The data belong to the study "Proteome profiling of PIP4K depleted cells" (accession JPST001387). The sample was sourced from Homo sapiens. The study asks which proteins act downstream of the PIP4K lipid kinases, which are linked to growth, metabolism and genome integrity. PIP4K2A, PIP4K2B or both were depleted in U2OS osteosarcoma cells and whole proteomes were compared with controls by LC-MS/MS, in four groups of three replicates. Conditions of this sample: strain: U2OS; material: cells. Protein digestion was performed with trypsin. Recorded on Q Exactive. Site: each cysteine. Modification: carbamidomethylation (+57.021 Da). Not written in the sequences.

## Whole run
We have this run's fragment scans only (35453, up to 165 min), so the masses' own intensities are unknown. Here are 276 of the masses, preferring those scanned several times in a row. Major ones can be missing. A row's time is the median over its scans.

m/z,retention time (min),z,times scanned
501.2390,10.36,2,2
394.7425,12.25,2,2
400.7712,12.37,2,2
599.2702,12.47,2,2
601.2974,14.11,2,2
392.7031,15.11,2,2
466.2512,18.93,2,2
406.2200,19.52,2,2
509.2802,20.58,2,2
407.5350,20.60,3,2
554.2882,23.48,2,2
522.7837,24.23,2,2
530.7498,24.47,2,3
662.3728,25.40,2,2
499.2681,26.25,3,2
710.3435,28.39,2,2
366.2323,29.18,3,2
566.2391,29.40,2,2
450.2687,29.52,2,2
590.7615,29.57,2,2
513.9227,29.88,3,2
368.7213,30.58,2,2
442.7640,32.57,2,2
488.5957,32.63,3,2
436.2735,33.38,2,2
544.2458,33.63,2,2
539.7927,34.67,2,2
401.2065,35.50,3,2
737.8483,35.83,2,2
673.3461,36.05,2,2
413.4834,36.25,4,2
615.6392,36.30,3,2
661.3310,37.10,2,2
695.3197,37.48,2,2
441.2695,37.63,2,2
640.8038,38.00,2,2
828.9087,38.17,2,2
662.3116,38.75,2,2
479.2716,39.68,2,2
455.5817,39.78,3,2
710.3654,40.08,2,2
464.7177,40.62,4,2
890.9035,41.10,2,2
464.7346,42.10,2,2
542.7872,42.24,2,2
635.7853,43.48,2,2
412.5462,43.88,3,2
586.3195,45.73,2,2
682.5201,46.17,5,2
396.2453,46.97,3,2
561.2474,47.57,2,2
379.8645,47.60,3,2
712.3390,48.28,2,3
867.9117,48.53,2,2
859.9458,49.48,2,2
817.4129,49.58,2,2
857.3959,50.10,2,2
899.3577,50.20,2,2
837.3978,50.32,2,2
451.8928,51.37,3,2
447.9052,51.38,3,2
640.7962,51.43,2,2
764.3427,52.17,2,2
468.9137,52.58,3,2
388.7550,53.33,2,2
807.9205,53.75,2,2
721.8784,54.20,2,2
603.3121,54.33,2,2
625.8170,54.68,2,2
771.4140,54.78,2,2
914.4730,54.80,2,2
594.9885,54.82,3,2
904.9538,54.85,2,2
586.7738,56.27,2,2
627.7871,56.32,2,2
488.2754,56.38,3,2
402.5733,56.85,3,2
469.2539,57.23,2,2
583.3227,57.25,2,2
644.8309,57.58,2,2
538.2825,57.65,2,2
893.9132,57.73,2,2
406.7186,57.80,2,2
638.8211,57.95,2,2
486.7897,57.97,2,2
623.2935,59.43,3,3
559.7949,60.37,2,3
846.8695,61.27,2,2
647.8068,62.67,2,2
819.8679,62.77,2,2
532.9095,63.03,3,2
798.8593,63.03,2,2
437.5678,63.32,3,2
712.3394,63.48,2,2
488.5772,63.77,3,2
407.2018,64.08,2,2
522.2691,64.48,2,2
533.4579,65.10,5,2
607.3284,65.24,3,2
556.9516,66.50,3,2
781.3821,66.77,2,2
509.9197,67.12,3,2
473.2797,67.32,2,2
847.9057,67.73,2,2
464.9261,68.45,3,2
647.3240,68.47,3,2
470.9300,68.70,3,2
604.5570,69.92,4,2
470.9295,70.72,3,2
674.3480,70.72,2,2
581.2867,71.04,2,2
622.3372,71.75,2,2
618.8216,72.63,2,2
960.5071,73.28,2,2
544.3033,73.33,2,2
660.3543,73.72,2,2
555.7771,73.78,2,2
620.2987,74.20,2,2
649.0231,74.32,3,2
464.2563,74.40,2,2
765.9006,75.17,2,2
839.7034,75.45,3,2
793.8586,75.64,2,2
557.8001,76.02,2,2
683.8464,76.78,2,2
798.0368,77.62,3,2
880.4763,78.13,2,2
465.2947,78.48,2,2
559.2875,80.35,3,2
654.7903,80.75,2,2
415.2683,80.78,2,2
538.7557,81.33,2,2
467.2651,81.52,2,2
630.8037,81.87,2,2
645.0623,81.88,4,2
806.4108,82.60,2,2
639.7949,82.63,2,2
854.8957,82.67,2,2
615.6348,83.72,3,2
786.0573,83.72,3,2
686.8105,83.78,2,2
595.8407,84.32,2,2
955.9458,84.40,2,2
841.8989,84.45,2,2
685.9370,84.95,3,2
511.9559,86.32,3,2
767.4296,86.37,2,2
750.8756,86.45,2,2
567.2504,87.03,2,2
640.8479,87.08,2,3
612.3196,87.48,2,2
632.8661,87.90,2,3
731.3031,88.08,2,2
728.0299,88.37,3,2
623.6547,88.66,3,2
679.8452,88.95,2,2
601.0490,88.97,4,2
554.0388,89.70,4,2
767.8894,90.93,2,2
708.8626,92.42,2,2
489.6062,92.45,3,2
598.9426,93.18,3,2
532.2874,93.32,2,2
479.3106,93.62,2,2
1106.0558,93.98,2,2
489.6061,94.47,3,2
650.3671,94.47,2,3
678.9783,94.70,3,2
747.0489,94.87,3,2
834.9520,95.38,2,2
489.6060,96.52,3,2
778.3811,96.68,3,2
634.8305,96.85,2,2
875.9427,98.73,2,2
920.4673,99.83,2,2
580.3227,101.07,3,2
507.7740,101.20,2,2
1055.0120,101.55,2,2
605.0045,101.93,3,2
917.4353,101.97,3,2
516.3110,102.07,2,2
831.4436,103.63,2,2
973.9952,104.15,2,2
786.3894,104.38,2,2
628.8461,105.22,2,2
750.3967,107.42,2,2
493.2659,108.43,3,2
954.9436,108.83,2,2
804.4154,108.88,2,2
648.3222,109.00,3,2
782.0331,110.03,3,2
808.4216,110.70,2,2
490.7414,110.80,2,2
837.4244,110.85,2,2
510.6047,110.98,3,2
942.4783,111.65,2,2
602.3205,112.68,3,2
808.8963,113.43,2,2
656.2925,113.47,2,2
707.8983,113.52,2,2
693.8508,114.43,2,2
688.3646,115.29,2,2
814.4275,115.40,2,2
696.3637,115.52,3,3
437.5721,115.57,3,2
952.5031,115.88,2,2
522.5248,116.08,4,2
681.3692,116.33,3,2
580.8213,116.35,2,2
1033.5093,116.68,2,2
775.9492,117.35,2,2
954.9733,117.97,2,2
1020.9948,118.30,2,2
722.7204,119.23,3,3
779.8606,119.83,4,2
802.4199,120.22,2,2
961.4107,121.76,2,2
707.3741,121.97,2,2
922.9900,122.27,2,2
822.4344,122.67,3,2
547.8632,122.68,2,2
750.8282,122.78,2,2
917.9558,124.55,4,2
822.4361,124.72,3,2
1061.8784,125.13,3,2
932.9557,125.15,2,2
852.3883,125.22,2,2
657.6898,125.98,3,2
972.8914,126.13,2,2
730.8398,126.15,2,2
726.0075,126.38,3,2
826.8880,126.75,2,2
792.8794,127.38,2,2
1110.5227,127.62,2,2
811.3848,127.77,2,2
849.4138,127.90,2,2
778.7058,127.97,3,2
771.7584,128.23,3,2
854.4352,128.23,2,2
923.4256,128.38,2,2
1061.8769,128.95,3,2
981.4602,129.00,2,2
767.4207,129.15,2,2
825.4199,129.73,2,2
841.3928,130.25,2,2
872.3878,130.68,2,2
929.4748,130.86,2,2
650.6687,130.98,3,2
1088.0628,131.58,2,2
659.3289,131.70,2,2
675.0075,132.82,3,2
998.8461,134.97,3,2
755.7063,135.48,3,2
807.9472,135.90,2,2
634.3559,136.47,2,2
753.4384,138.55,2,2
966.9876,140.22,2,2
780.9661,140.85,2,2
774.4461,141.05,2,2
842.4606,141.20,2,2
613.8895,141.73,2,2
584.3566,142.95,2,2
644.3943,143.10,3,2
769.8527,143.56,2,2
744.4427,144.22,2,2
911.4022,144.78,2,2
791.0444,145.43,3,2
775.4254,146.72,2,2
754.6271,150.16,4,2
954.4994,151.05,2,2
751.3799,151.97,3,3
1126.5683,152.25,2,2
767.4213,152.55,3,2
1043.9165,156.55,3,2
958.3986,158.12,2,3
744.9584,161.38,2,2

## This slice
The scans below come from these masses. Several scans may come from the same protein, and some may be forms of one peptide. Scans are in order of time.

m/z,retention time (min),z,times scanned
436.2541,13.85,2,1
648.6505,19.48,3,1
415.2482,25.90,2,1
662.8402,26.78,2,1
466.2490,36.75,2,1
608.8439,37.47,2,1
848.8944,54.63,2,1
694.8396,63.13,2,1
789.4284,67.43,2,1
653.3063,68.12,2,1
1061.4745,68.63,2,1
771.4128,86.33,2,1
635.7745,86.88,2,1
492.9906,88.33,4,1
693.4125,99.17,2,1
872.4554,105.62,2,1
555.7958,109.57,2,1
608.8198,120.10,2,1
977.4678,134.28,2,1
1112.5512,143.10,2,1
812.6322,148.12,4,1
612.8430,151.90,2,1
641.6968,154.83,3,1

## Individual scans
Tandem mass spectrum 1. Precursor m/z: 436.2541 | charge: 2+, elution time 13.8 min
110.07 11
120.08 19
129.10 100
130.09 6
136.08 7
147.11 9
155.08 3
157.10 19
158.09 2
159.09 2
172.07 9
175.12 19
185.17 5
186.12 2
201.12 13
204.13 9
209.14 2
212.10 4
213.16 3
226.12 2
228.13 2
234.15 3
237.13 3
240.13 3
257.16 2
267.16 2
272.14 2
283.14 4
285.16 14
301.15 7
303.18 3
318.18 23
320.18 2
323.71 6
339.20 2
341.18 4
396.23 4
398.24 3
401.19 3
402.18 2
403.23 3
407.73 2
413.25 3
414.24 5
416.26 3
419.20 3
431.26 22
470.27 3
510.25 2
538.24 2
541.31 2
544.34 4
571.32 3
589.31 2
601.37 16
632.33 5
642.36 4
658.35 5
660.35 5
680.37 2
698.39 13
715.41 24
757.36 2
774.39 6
Interpreted peaks:
a2: 129.10
y7: 715.41
y3: 318.18
y4: 431.26
b2: 157.10
y6: 601.37
NGL internal: 285.16
y7-NH3: 698.39
y1: 147.11
y2: 204.13
NG internal: 172.07
y3-NH3: 301.15
y1-NH3: 130.09
y4-NH3: 414.24
y5: 544.34
NGLI internal: 398.24
y4-H2O: 413.25
IN internal: 228.13
y2-H2O: 186.12
Call: GVNGLINGK [near certain]
Source protein: Palladin (PALLD, Q8WX93)

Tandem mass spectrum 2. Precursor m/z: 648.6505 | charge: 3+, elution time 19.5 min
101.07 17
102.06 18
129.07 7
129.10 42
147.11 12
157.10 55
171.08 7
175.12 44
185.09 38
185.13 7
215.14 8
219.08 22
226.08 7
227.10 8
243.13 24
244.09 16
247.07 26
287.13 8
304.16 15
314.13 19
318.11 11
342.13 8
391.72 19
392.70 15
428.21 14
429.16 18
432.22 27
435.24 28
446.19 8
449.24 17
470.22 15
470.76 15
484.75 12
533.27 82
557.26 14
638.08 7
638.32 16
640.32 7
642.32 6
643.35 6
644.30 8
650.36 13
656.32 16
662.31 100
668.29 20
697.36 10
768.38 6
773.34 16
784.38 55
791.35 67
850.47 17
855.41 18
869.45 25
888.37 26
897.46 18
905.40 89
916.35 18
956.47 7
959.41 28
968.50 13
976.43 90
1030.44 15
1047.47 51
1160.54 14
Interpreted peaks:
y5: 662.31
y8: 976.43
y7: 905.40
y4: 533.27
y6: 791.35
b7: 784.38
a2: 157.10
y9: 1047.47
y1: 175.12
b2: 185.09
y8-NH3: 959.41
y3: 432.22
y7-NH3: 888.37
b3: 314.13
b8: 897.46
immonium E: 102.06
b4: 429.16
b8^2+: 449.24
immonium Q: 101.07
y6-H2O: 773.34
b6: 656.32
NE internal: 244.09
b6-H2O: 638.32
y2: 304.16
PEDK internal: 470.22
b7^2+: 392.70
y9-NH3: 1030.44
y10: 1160.54
b5: 557.26
b9: 968.50
b9^2+: 484.75
PEDKVQ internal: 697.36
PE internal: 227.10
y2-NH3: 287.13
y5-H2O: 644.30
PED internal: 342.13
NE-H2O internal: 226.08
IA internal: 185.13
Call: SPEDKVQIAANEETQER [near certain]
Source protein: Nuclear autoantigenic sperm protein (NASP, P49321)

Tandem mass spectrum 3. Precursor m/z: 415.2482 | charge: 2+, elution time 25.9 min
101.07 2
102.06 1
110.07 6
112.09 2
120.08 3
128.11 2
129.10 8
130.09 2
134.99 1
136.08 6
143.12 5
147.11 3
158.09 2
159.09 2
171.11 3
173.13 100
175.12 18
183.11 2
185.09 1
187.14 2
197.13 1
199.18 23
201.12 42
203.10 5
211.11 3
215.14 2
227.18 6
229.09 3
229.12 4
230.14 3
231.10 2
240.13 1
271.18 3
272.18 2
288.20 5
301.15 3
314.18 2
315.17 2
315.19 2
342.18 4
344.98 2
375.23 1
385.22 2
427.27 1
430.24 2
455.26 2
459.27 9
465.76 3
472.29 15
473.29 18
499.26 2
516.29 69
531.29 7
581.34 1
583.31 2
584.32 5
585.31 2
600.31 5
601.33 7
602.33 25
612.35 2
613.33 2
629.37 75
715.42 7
Interpreted peaks:
a2: 173.13
y6: 629.37
y5: 516.29
b2: 201.12
LL-CO internal: 199.18
y1: 175.12
y4: 459.27
LL internal: 227.18
y2: 288.20
LG-CO internal: 143.12
LGGN internal: 342.18
LG internal: 171.11
y2-NH3: 271.18
GGN internal: 229.09
y1-NH3: 158.09
y6-NH3: 612.35
b2-H2O: 183.11
y5-NH3: 499.26
immonium R-NH3: 112.09
y6^2+: 315.19
y3-NH3: 385.22
Call: SLLGGNIR [near certain]
Source protein: Fatty acid CoA ligase Acsl3 (ACSL3, O95573)

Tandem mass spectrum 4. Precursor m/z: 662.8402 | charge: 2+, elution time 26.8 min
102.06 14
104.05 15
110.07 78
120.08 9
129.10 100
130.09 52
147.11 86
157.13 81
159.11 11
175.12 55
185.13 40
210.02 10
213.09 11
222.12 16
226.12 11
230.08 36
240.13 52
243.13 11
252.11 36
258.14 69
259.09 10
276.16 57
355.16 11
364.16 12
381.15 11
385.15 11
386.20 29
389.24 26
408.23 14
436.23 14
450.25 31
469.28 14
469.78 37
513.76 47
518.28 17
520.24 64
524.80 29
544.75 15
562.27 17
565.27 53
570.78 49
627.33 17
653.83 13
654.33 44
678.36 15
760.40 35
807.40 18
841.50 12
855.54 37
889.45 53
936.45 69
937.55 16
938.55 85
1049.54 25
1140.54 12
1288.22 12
Interpreted peaks:
y1-H2O: 129.10
y1: 147.11
a2: 157.13
immonium H: 110.07
y2-H2O: 258.14
b8: 936.45
y2: 276.16
y7: 889.45
b5: 565.27
y1-NH3: 130.09
y9^2+: 570.78
y8^2+: 513.76
parent-NH3^2+: 654.33
b2: 185.13
NH internal: 252.11
y6: 760.40
y3: 389.24
b9: 1049.54
b7: 807.40
y10^2+: 627.33
y9-NH3^2+: 562.27
y4: 518.28
b6: 678.36
b4: 436.23
immonium E: 102.06
a4: 408.23
parent-H2O^2+: 653.83
y9: 1140.54
NHE internal: 381.15
EI internal: 243.13
EE internal: 259.09
Call: ALNHEIEELEK [near certain]
Source protein: Structural maintenance of chromosomes protein 2 (SMC2, O95347)

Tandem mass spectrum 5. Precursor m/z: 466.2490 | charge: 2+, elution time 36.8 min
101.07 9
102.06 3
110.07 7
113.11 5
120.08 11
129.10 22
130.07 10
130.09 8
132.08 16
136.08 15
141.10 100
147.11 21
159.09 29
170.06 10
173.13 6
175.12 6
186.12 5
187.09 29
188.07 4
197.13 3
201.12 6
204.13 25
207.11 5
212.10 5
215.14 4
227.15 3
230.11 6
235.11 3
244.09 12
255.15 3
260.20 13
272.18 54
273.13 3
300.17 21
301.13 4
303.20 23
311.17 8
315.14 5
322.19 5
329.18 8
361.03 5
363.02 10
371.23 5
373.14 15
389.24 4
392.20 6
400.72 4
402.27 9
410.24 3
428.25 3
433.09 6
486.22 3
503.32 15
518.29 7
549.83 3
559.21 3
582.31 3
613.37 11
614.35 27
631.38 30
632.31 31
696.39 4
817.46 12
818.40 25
Interpreted peaks:
a2: 272.18
y5: 632.31
immonium W: 159.09
y6: 818.40
y1-H2O: 129.10
y1: 147.11
b2: 300.17
NEE internal: 373.14
y2: 260.20
y1-NH3: 130.09
y4: 518.29
y3-H2O: 371.23
y3: 389.24
NEEL internal: 486.22
immonium E: 102.06
WNEE internal: 559.21
Call: LWNEELK [near certain]
Source protein: Kinetochore protein NDC80 homolog (NDC80, O14777)
Probable co-eluting peptide: LWQTVVGK, charge 2, m/z 465.77; its peaks: y2 204.13, y3 303.20, y4 402.27, y5 503.32, y6 631.38, y7 817.46

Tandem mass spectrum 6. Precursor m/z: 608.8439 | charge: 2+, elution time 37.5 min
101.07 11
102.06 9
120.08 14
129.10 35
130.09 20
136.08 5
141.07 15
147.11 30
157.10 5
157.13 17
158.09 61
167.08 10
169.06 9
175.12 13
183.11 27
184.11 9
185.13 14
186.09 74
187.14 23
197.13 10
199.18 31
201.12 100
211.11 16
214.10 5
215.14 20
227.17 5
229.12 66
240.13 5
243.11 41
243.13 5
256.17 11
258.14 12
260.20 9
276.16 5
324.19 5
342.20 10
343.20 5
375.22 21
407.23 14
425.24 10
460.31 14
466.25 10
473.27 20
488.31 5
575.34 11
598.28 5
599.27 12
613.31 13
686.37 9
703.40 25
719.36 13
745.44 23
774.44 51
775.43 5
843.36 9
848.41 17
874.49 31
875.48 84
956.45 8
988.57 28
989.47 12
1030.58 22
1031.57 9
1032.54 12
Interpreted peaks:
a2: 201.12
y8: 875.48
b2: 229.12
y7: 774.44
y1-H2O: 129.10
y1: 147.11
y9: 988.57
y6: 703.40
y1-NH3: 130.09
b2-H2O: 211.11
y4: 460.31
immonium Q: 101.07
y5: 575.34
b4-H2O: 425.24
b3: 342.20
a1: 102.06
y6-NH3: 686.37
y2: 260.20
b3-H2O: 324.19
Call: EVITAQDTVIK [near certain]
Source protein: Structural maintenance of chromosomes protein 2 (SMC2, O95347)

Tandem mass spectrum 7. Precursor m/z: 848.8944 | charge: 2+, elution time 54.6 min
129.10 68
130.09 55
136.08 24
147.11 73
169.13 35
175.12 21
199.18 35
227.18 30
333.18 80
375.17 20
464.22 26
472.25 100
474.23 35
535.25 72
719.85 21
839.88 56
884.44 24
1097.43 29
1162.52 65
Interpreted peaks:
y3: 333.18
y1: 147.11
y5: 535.25
y1-H2O: 129.10
parent-H2O^2+: 839.88
y1-NH3: 130.09
y4: 464.22
immonium Y: 136.08
b7: 884.44
y12^2+: 719.85
Call: EELREQVYDAMGEK [very likely]
Source protein: Nuclear autoantigenic sperm protein (NASP, P49321)

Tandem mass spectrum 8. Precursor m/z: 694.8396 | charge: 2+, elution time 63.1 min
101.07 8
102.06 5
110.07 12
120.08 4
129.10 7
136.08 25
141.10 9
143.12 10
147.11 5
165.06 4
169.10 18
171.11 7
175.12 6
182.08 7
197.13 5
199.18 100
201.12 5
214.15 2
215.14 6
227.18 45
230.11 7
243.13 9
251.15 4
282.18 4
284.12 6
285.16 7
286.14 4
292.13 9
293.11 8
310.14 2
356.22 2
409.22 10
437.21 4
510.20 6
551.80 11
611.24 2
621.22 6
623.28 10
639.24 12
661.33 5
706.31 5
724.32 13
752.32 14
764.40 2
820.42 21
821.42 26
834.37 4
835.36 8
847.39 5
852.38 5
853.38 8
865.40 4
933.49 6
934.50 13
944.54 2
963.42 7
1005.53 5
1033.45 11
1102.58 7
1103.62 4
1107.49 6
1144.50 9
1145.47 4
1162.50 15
Interpreted peaks:
a2: 199.18
b2: 227.18
immonium Y: 136.08
y10: 1162.50
immonium H: 110.07
y9: 1033.45
y10-H2O: 1144.50
y2-H2O: 292.13
LE internal: 243.13
immonium Q: 101.07
y2-NH3: 293.11
y1: 182.08
TQ internal: 230.11
LT internal: 215.14
immonium E: 102.06
LT-H2O internal: 197.13
y7: 847.39
y5: 661.33
DAHL internal: 437.21
HL internal: 251.15
y10-NH3: 1145.47
b8: 865.40
b3: 356.22
y2: 310.14
Call: LLEGEDAHLTQY [near certain]
Source protein: Keratin, type I cytoskeletal 17 (KRT17, Q04695) (or a close relative), a common contaminant

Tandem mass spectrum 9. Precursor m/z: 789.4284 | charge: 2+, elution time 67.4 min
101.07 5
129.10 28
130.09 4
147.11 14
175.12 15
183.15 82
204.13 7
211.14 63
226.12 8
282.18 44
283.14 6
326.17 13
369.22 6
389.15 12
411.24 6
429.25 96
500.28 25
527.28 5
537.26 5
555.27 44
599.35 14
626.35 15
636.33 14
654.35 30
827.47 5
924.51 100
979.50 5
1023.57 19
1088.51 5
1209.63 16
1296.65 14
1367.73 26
Interpreted peaks:
y9: 924.51
y4: 429.25
a2: 183.15
b2: 211.14
b6: 555.27
b3: 282.18
b7: 654.35
y1-H2O: 129.10
y14: 1367.73
y5: 500.28
y10: 1023.57
y12: 1209.63
a7: 626.35
b7-H2O: 636.33
y6: 599.35
y1: 147.11
EVP internal: 326.17
PQ internal: 226.12
y2: 204.13
b4: 369.22
y4-H2O: 411.24
PQG internal: 283.14
y8: 827.47
immonium Q: 101.07
b10: 979.50
b6-H2O: 537.26
a6: 527.28
y1-NH3: 130.09
Call: PLASGEVPLDVAPQGK [near certain]
Source protein: Beta-galactosidase (lacZ, P00722, Escherichia coli)

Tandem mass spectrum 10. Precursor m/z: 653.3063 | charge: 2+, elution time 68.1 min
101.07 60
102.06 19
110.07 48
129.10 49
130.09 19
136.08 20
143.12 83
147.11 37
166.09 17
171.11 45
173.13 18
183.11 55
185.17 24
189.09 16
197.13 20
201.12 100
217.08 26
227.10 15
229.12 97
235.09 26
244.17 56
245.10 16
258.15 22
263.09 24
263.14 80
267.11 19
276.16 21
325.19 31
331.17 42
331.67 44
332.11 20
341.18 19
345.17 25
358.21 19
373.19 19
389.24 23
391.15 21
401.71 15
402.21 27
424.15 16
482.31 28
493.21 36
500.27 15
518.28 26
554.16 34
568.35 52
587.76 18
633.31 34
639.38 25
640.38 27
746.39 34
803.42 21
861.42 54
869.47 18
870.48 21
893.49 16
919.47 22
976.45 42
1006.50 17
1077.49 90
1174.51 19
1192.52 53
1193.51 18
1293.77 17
Interpreted peaks:
a2: 201.12
b2: 229.12
y9: 1077.49
y7: 861.42
y10: 1192.52
y1-H2O: 129.10
y8: 976.45
y1: 147.11
y6: 746.39
y5: 633.31
y4: 518.28
y3: 389.24
y2-H2O: 258.15
y2: 276.16
DTD internal: 332.11
y1-NH3: 130.09
immonium E: 102.06
y10-H2O: 1174.51
y10-H2O^2+: 587.76
y4-H2O: 500.27
Call: LDTDDLDEIEK [near certain]
Source protein: ATP-dependent RNA helicase DDX19A (DDX19A, Q9NUU7) (or a close relative)
Probable co-eluting peptide: VAPEEHPVLLTEAPLNPK, charge 3, m/z 652.03; its peaks: b2 171.11, y2 244.17, y3 358.21, y5 568.35, y6 639.38, y8 869.47

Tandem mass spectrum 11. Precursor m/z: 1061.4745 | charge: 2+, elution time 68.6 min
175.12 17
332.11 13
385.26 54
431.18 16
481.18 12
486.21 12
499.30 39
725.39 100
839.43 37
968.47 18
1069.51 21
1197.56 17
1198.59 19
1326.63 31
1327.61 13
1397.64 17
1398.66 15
Interpreted peaks:
y6: 725.39
y3: 385.26
y4: 499.30
y7: 839.43
y11: 1326.63
y9: 1069.51
y8: 968.47
y12: 1397.64
y1: 175.12
b4: 431.18
TDD internal: 332.11
DMYA internal: 481.18
Call: VTDDMYAEQTENPENPLR [near certain]
Source protein: Transcriptional regulator QRICH1 (QRICH1, Q2TAL8)

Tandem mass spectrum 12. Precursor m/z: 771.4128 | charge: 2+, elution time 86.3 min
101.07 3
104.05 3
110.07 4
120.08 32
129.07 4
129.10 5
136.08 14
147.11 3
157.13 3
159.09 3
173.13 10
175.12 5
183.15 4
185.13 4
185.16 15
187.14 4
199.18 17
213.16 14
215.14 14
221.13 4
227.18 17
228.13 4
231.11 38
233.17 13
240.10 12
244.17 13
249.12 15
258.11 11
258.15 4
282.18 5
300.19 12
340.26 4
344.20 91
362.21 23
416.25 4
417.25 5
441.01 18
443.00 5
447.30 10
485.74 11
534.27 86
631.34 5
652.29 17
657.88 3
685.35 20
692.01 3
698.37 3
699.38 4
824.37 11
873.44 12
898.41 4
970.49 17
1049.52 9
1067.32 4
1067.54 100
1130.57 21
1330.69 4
Interpreted peaks:
y11: 1067.54
b3-H2O: 344.20
y11^2+: 534.27
b2-H2O: 231.11
immonium F: 120.08
b3: 362.21
y7: 685.35
y10: 970.49
LL-CO internal: 199.18
LL internal: 227.18
b2: 249.12
TL internal: 215.14
y2: 244.17
y9: 873.44
y10^2+: 485.74
y11-H2O: 1049.52
y1-H2O: 129.10
y4: 416.25
TL-CO internal: 187.14
a2: 221.13
y1: 147.11
Call: FTLLPPTSPGDTAPK [near certain]
Source protein: Mannosyl-oligosaccharide glucosidase (MOGS, Q13724)

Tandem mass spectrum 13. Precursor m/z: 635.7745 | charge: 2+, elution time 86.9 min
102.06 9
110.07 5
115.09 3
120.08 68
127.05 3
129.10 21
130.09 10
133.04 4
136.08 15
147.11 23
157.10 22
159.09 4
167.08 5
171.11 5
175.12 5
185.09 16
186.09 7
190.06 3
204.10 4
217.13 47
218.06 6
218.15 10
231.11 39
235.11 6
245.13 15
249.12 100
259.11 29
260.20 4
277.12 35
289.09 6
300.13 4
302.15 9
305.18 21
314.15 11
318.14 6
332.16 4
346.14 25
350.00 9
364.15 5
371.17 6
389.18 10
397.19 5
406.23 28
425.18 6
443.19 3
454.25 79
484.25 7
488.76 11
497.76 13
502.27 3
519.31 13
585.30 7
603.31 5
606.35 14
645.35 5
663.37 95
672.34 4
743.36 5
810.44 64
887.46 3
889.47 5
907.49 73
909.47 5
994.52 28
Interpreted peaks:
y3-NH3: 406.23
y1: 147.11
y1-H2O: 129.10
immonium Y: 136.08
y1-NH3: 130.09
immonium E: 102.06
b2: 218.06
b3: 289.09
a1: 133.04
immonium W: 159.09
y2: 260.20
a2: 190.06
Call: CGADWEEYIK [very likely]
Source protein: Damage-control phosphatase ARMT1 (ARMT1, Q9H993)
Probable co-eluting peptide: EFSPFGSITSAK, charge 2, m/z 635.82; its peaks: b2 277.12, y3 305.18, b3 364.15, y5 519.31, y6 606.35, y7 663.37, y8 810.44, y9 907.49, y10 994.52

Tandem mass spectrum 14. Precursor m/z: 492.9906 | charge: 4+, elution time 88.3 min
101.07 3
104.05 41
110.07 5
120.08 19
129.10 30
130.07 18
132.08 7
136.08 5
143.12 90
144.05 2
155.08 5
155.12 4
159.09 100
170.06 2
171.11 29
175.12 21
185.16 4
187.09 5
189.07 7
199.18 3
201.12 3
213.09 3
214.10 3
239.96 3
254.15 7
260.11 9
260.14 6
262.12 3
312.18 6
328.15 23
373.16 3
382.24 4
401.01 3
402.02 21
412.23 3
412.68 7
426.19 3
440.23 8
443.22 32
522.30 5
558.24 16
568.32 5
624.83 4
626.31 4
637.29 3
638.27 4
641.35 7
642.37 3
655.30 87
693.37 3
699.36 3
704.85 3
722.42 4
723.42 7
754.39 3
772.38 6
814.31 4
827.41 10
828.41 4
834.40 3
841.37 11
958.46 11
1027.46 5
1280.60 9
Interpreted peaks:
immonium W: 159.09
a2: 143.12
y5: 655.30
immonium M: 104.05
y3: 443.22
b2: 171.11
y5^2+: 328.15
y1: 175.12
y4: 558.24
y6: 841.37
y10: 1280.60
MGA internal: 260.11
PGVW internal: 440.23
PGV internal: 254.15
y6-NH3^2+: 412.68
MG internal: 189.07
y2: 312.18
MK internal: 260.14
immonium H: 110.07
y7: 1027.46
PG internal: 155.08
PGVWW internal: 626.31
y5-NH3: 638.27
KPGV internal: 382.24
PD internal: 213.09
y14^2+: 834.40
y5-H2O: 637.29
y11^2+: 704.85
y3-NH3: 426.19
WW internal: 373.16
Call: AVMGAMKPGVWWPDMHR [near certain]
Source protein: Xaa-Pro dipeptidase (PEPD, P12955)

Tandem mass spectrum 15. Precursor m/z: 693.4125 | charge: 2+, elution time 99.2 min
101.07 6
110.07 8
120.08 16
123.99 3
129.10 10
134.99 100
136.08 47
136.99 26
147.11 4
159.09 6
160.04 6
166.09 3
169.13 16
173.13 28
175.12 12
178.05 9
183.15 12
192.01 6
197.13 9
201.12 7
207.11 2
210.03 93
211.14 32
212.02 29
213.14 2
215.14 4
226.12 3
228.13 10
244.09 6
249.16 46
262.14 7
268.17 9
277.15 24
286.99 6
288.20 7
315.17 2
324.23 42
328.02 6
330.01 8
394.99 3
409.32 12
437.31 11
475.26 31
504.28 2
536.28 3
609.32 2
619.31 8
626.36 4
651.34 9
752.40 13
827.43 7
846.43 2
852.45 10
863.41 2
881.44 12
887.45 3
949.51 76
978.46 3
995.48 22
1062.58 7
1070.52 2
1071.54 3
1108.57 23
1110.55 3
Interpreted peaks:
y9: 949.51
b3: 324.23
b2: 211.14
y9^2+: 475.26
a4: 409.32
y1: 175.12
a2: 183.15
b4: 437.31
y8: 852.45
GPL internal: 268.17
y10: 1062.58
y2: 288.20
y6: 626.36
Call: LPLLPPESPGPLR [near certain]
Source protein: Protein scribble homolog (SCRIB, Q14160)
Probable co-eluting peptide: LYLNETFSELR, charge 2, m/z 692.86; its peaks: b2 277.15, b4 504.28, y5 651.34, y6 752.40, b7 881.44, y8 995.48, y9 1108.57

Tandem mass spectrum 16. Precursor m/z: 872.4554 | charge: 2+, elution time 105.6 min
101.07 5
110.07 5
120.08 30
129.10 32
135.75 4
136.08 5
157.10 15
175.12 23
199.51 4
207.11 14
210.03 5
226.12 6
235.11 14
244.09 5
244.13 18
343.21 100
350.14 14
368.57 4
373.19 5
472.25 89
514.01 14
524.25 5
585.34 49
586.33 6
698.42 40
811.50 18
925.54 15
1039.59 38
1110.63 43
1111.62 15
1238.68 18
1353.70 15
Interpreted peaks:
y3: 343.21
y4: 472.25
y5: 585.34
y10: 1110.63
y6: 698.42
y9: 1039.59
a2: 129.10
immonium F: 120.08
y1: 175.12
b3: 244.13
y7: 811.50
y11: 1238.68
b2: 157.10
SFD internal: 350.14
SF-CO internal: 207.11
SF internal: 235.11
b3-H2O: 226.12
DQ internal: 244.09
immonium Q: 101.07
b4-H2O: 373.19
Call: GVSFDQANNLLIEPAR [near certain]
Source protein: Protein scribble homolog (SCRIB, Q14160)

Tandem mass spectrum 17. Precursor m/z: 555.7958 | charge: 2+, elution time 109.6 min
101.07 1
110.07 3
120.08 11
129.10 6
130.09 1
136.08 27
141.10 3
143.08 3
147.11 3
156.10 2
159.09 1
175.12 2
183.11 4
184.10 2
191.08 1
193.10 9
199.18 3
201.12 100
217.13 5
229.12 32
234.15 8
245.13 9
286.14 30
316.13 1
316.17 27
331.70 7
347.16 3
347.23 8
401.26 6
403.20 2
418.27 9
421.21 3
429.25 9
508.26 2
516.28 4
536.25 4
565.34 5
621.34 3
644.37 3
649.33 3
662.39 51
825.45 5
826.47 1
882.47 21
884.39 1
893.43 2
Interpreted peaks:
a2: 201.12
y6: 662.39
b2: 229.12
b3: 286.14
immonium Y: 136.08
PFA internal: 316.17
y8: 882.47
immonium F: 120.08
PF internal: 245.13
y4: 418.27
PFAL internal: 429.25
y3: 347.23
y2: 234.15
y6^2+: 331.70
y1-H2O: 129.10
y5: 565.34
PF-CO internal: 217.13
y7: 825.45
PFALS internal: 516.28
y1: 147.11
y6-H2O: 644.37
y1-NH3: 130.09
Call: DLGYPFALSK [near certain]
Source protein: Kinetochore protein NDC80 homolog (NDC80, O14777)

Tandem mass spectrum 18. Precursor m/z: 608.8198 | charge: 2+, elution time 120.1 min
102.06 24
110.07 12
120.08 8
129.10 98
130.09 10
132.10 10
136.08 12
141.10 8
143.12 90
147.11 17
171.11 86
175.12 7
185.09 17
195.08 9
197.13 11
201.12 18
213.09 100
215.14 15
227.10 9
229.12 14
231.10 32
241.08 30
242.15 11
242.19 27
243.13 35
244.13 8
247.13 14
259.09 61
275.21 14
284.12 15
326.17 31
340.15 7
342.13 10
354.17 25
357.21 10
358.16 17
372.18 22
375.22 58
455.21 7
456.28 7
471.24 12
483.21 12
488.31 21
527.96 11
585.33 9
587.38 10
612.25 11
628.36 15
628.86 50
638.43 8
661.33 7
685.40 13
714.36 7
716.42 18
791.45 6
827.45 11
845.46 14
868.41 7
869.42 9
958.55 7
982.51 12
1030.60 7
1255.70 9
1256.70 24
Interpreted peaks:
b2: 259.09
y3: 375.22
a2: 231.10
b2-H2O: 241.08
b3-H2O: 354.17
a1: 102.06
b3: 372.18
y4: 488.31
y6: 716.42
EEV internal: 358.16
y7: 845.46
y2-H2O: 229.12
y2: 247.13
LEEV internal: 471.24
b4-H2O: 483.21
y7-H2O: 827.45
b5-H2O: 612.25
y3-H2O: 357.21
y1: 132.10
y5: 587.38
EEV-H2O internal: 340.15
VIKD internal: 456.28
y8: 958.55
Call: EELEEVIKDI [near certain]
Source protein: Proteasome subunit alpha type-5 (PSMA5, P28066)

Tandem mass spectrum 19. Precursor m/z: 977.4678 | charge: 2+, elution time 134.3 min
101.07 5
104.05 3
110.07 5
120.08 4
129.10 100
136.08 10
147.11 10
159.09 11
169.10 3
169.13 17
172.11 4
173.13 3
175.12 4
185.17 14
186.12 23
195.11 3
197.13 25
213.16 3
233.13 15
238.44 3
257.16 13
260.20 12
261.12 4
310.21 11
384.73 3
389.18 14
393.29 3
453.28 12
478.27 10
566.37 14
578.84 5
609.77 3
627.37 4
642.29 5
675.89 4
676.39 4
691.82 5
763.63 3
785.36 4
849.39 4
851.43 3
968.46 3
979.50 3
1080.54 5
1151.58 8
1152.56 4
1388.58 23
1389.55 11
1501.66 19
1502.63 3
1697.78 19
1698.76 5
Interpreted peaks: nothing assigned
Call: no peptide assigned

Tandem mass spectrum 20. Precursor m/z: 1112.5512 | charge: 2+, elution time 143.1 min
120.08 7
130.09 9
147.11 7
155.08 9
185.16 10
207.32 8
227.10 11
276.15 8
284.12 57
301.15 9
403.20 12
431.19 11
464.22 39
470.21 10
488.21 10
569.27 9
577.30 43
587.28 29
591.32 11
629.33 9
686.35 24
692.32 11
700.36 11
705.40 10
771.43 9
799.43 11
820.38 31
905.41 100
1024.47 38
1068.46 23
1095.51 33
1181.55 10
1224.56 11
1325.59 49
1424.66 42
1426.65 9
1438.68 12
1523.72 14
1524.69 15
Interpreted peaks:
y8: 905.41
b3-NH3: 284.12
y9: 1068.46
y13: 1438.68
y10: 1181.55
b3: 301.15
y1-NH3: 130.09
y1: 147.11
Call: SVNSLDGLASVLYPGCDTLDK [very likely]
Source protein: Fatty acid CoA ligase Acsl3 (ACSL3, O95573)

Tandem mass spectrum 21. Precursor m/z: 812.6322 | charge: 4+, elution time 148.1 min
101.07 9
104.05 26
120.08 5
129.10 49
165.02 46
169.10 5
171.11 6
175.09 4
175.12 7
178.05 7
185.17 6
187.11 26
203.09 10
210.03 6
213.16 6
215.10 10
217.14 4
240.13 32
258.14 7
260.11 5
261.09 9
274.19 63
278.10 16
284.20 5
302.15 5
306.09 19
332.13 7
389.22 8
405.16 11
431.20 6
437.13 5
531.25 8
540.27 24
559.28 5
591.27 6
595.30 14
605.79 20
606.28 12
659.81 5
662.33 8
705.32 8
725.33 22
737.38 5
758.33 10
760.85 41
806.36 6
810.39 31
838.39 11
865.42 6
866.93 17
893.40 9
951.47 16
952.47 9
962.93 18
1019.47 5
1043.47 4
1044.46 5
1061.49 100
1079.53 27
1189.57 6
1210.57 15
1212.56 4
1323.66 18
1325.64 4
Interpreted peaks:
y10: 1061.49
y2: 274.19
y14^2+: 760.85
EK-H2O internal: 240.13
y15^2+: 810.39
immonium M: 104.05
a2: 187.11
y13^2+: 725.33
y16^2+: 866.93
y11^2+: 595.30
b12^2+: 758.33
AM internal: 203.09
b2: 215.10
immonium Q: 101.07
y8: 893.40
ME internal: 261.09
y6: 705.32
y3: 389.22
y10^2+: 531.25
AME internal: 332.13
y1: 175.12
EK internal: 258.14
y5: 591.27
LV internal: 213.16
LV-CO internal: 185.17
VAME internal: 431.20
y7: 806.36
VA internal: 171.11
y11: 1189.57
y10-NH3: 1044.46
PA internal: 169.10
VAM internal: 302.15
y12^2+: 659.81
LVA internal: 284.20
b21-H2O^2+: 1212.56
AM-CO internal: 175.09
y10-H2O: 1043.47
Call: DVM[+15.9949]QNHLLQM[+15.9949]LCLVAMEKPASTNSDDVR [toss-up] or DVMQNHLLQM[+15.9949]LCLVAM[+15.9949]EKPASTNSDDVR [toss-up]
Source protein: Glucose-6-phosphate 1-dehydrogenase (G6PD, P11413)

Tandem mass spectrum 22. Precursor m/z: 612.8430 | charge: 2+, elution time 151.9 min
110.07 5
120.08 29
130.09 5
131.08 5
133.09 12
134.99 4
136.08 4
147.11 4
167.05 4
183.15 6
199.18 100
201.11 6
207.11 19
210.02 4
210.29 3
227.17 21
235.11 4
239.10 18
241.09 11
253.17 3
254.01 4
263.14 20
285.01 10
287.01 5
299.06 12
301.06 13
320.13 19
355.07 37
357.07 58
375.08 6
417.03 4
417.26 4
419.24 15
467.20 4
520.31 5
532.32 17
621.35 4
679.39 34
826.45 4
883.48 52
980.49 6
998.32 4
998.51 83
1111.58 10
Interpreted peaks:
a2: 199.18
y8: 998.51
y7: 883.48
y5: 679.39
immonium F: 120.08
b2: 227.17
y2: 263.14
DGF internal: 320.13
y4: 532.32
y3: 419.24
y9: 1111.58
y8-H2O: 980.49
DGFF internal: 467.20
y6: 826.45
FIR internal: 417.26
Call: LLDGFFIRPF [near certain]
Source protein: E3 ubiquitin-protein ligase NEDD4-like (NEDD4L, Q96PU5) (or a close relative)

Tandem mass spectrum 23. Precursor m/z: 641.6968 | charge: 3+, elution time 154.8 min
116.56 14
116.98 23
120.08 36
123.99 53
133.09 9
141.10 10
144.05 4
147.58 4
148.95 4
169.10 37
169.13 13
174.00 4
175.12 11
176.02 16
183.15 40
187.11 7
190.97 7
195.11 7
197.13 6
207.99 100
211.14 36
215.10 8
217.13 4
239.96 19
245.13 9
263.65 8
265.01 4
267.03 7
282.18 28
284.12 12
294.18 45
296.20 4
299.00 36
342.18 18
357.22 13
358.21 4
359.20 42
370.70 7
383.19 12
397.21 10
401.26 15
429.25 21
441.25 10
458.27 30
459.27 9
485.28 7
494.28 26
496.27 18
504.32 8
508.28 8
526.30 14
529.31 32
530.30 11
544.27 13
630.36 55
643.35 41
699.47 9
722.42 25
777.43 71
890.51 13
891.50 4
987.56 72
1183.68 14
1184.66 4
Interpreted peaks:
y9: 987.56
y7: 777.43
y6: 630.36
PPV internal: 294.18
y3: 359.20
b6: 643.35
PL-CO internal: 183.15
PA internal: 169.10
immonium F: 120.08
PL internal: 211.14
y5: 529.31
y4: 458.27
PAL internal: 282.18
y9^2+: 494.28
PALF internal: 429.25
y3-NH3: 342.18
b5: 496.27
y11: 1183.68
y8: 890.51
PV-CO internal: 169.13
DPA internal: 284.12
b4: 383.19
y1: 175.12
y4-NH3: 441.25
PA-CO internal: 141.10
DPAL internal: 397.21
FP internal: 245.13
b2: 215.10
PPVPL internal: 504.32
PP internal: 195.11
a2: 187.11
y9-H2O^2+: 485.28
PV internal: 197.13
LFP internal: 358.21
FP-CO internal: 217.13
Call: VDPALFPPVPLFTAVPSR [near certain]
Source protein: Mannosyl-oligosaccharide glucosidase (MOGS, Q13724)

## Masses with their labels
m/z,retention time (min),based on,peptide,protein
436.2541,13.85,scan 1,GVNGLINGK,PALLD
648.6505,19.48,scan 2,SPEDKVQIAANEETQER,NASP
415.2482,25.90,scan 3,SLLGGNIR,ACSL3
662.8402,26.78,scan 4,ALNHEIEELEK,SMC2
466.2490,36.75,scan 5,LWNEELK,NDC80
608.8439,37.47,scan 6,EVITAQDTVIK,SMC2
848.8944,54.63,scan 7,EELREQVYDAMGEK,NASP
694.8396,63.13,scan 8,LLEGEDAHLTQY,"KRT17 (or a close relative), a contaminant"
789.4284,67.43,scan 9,PLASGEVPLDVAPQGK,lacZ
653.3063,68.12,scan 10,LDTDDLDEIEK,DDX19A (or a close relative)
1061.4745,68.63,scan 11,VTDDMYAEQTENPENPLR,QRICH1
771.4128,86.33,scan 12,FTLLPPTSPGDTAPK,MOGS
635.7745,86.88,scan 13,CGADWEEYIK,ARMT1
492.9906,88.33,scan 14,AVMGAMKPGVWWPDMHR,PEPD
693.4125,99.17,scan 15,LPLLPPESPGPLR,SCRIB
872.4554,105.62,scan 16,GVSFDQANNLLIEPAR,SCRIB
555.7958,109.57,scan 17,DLGYPFALSK,NDC80
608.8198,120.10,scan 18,EELEEVIKDI,PSMA5
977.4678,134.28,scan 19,unlabelled,-
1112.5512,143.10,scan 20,SVNSLDGLASVLYPGCDTLDK,ACSL3
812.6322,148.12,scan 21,DVM[+15.9949]QNHLLQM[+15.9949]LCLVAMEKPASTNSDDVR (site uncertain),G6PD
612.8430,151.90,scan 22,LLDGFFIRPF,NEDD4L (or a close relative)
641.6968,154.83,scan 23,VDPALFPPVPLFTAVPSR,MOGS

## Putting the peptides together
- Scans 2 and 7: 2 peptides of Nuclear autoantigenic sperm protein (NASP, P49321). These scans cover residues 141-154 and 451-467 of its 788 residues.
- Scans 3 and 20: 2 peptides of Fatty acid CoA ligase Acsl3 (ACSL3, O95573). These scans cover residues 70-90 and 439-446 of its 720 residues.
- Scans 4 and 6: 2 peptides of Structural maintenance of chromosomes protein 2 (SMC2, O95347). These scans cover residues 276-286 and 880-890 of its 1197 residues.
- Scans 5 and 17: 2 peptides of Kinetochore protein NDC80 homolog (NDC80, O14777). These scans cover residues 157-166 and 394-400 of its 642 residues.
- Scans 12 and 23: 2 peptides of Mannosyl-oligosaccharide glucosidase (MOGS, Q13724). These scans cover residues 242-256 and 424-441 of its 837 residues.
- Scans 15 and 16: 2 peptides of Protein scribble homolog (SCRIB, Q14160). These scans cover residues 706-721 and 846-858 of its 1655 residues.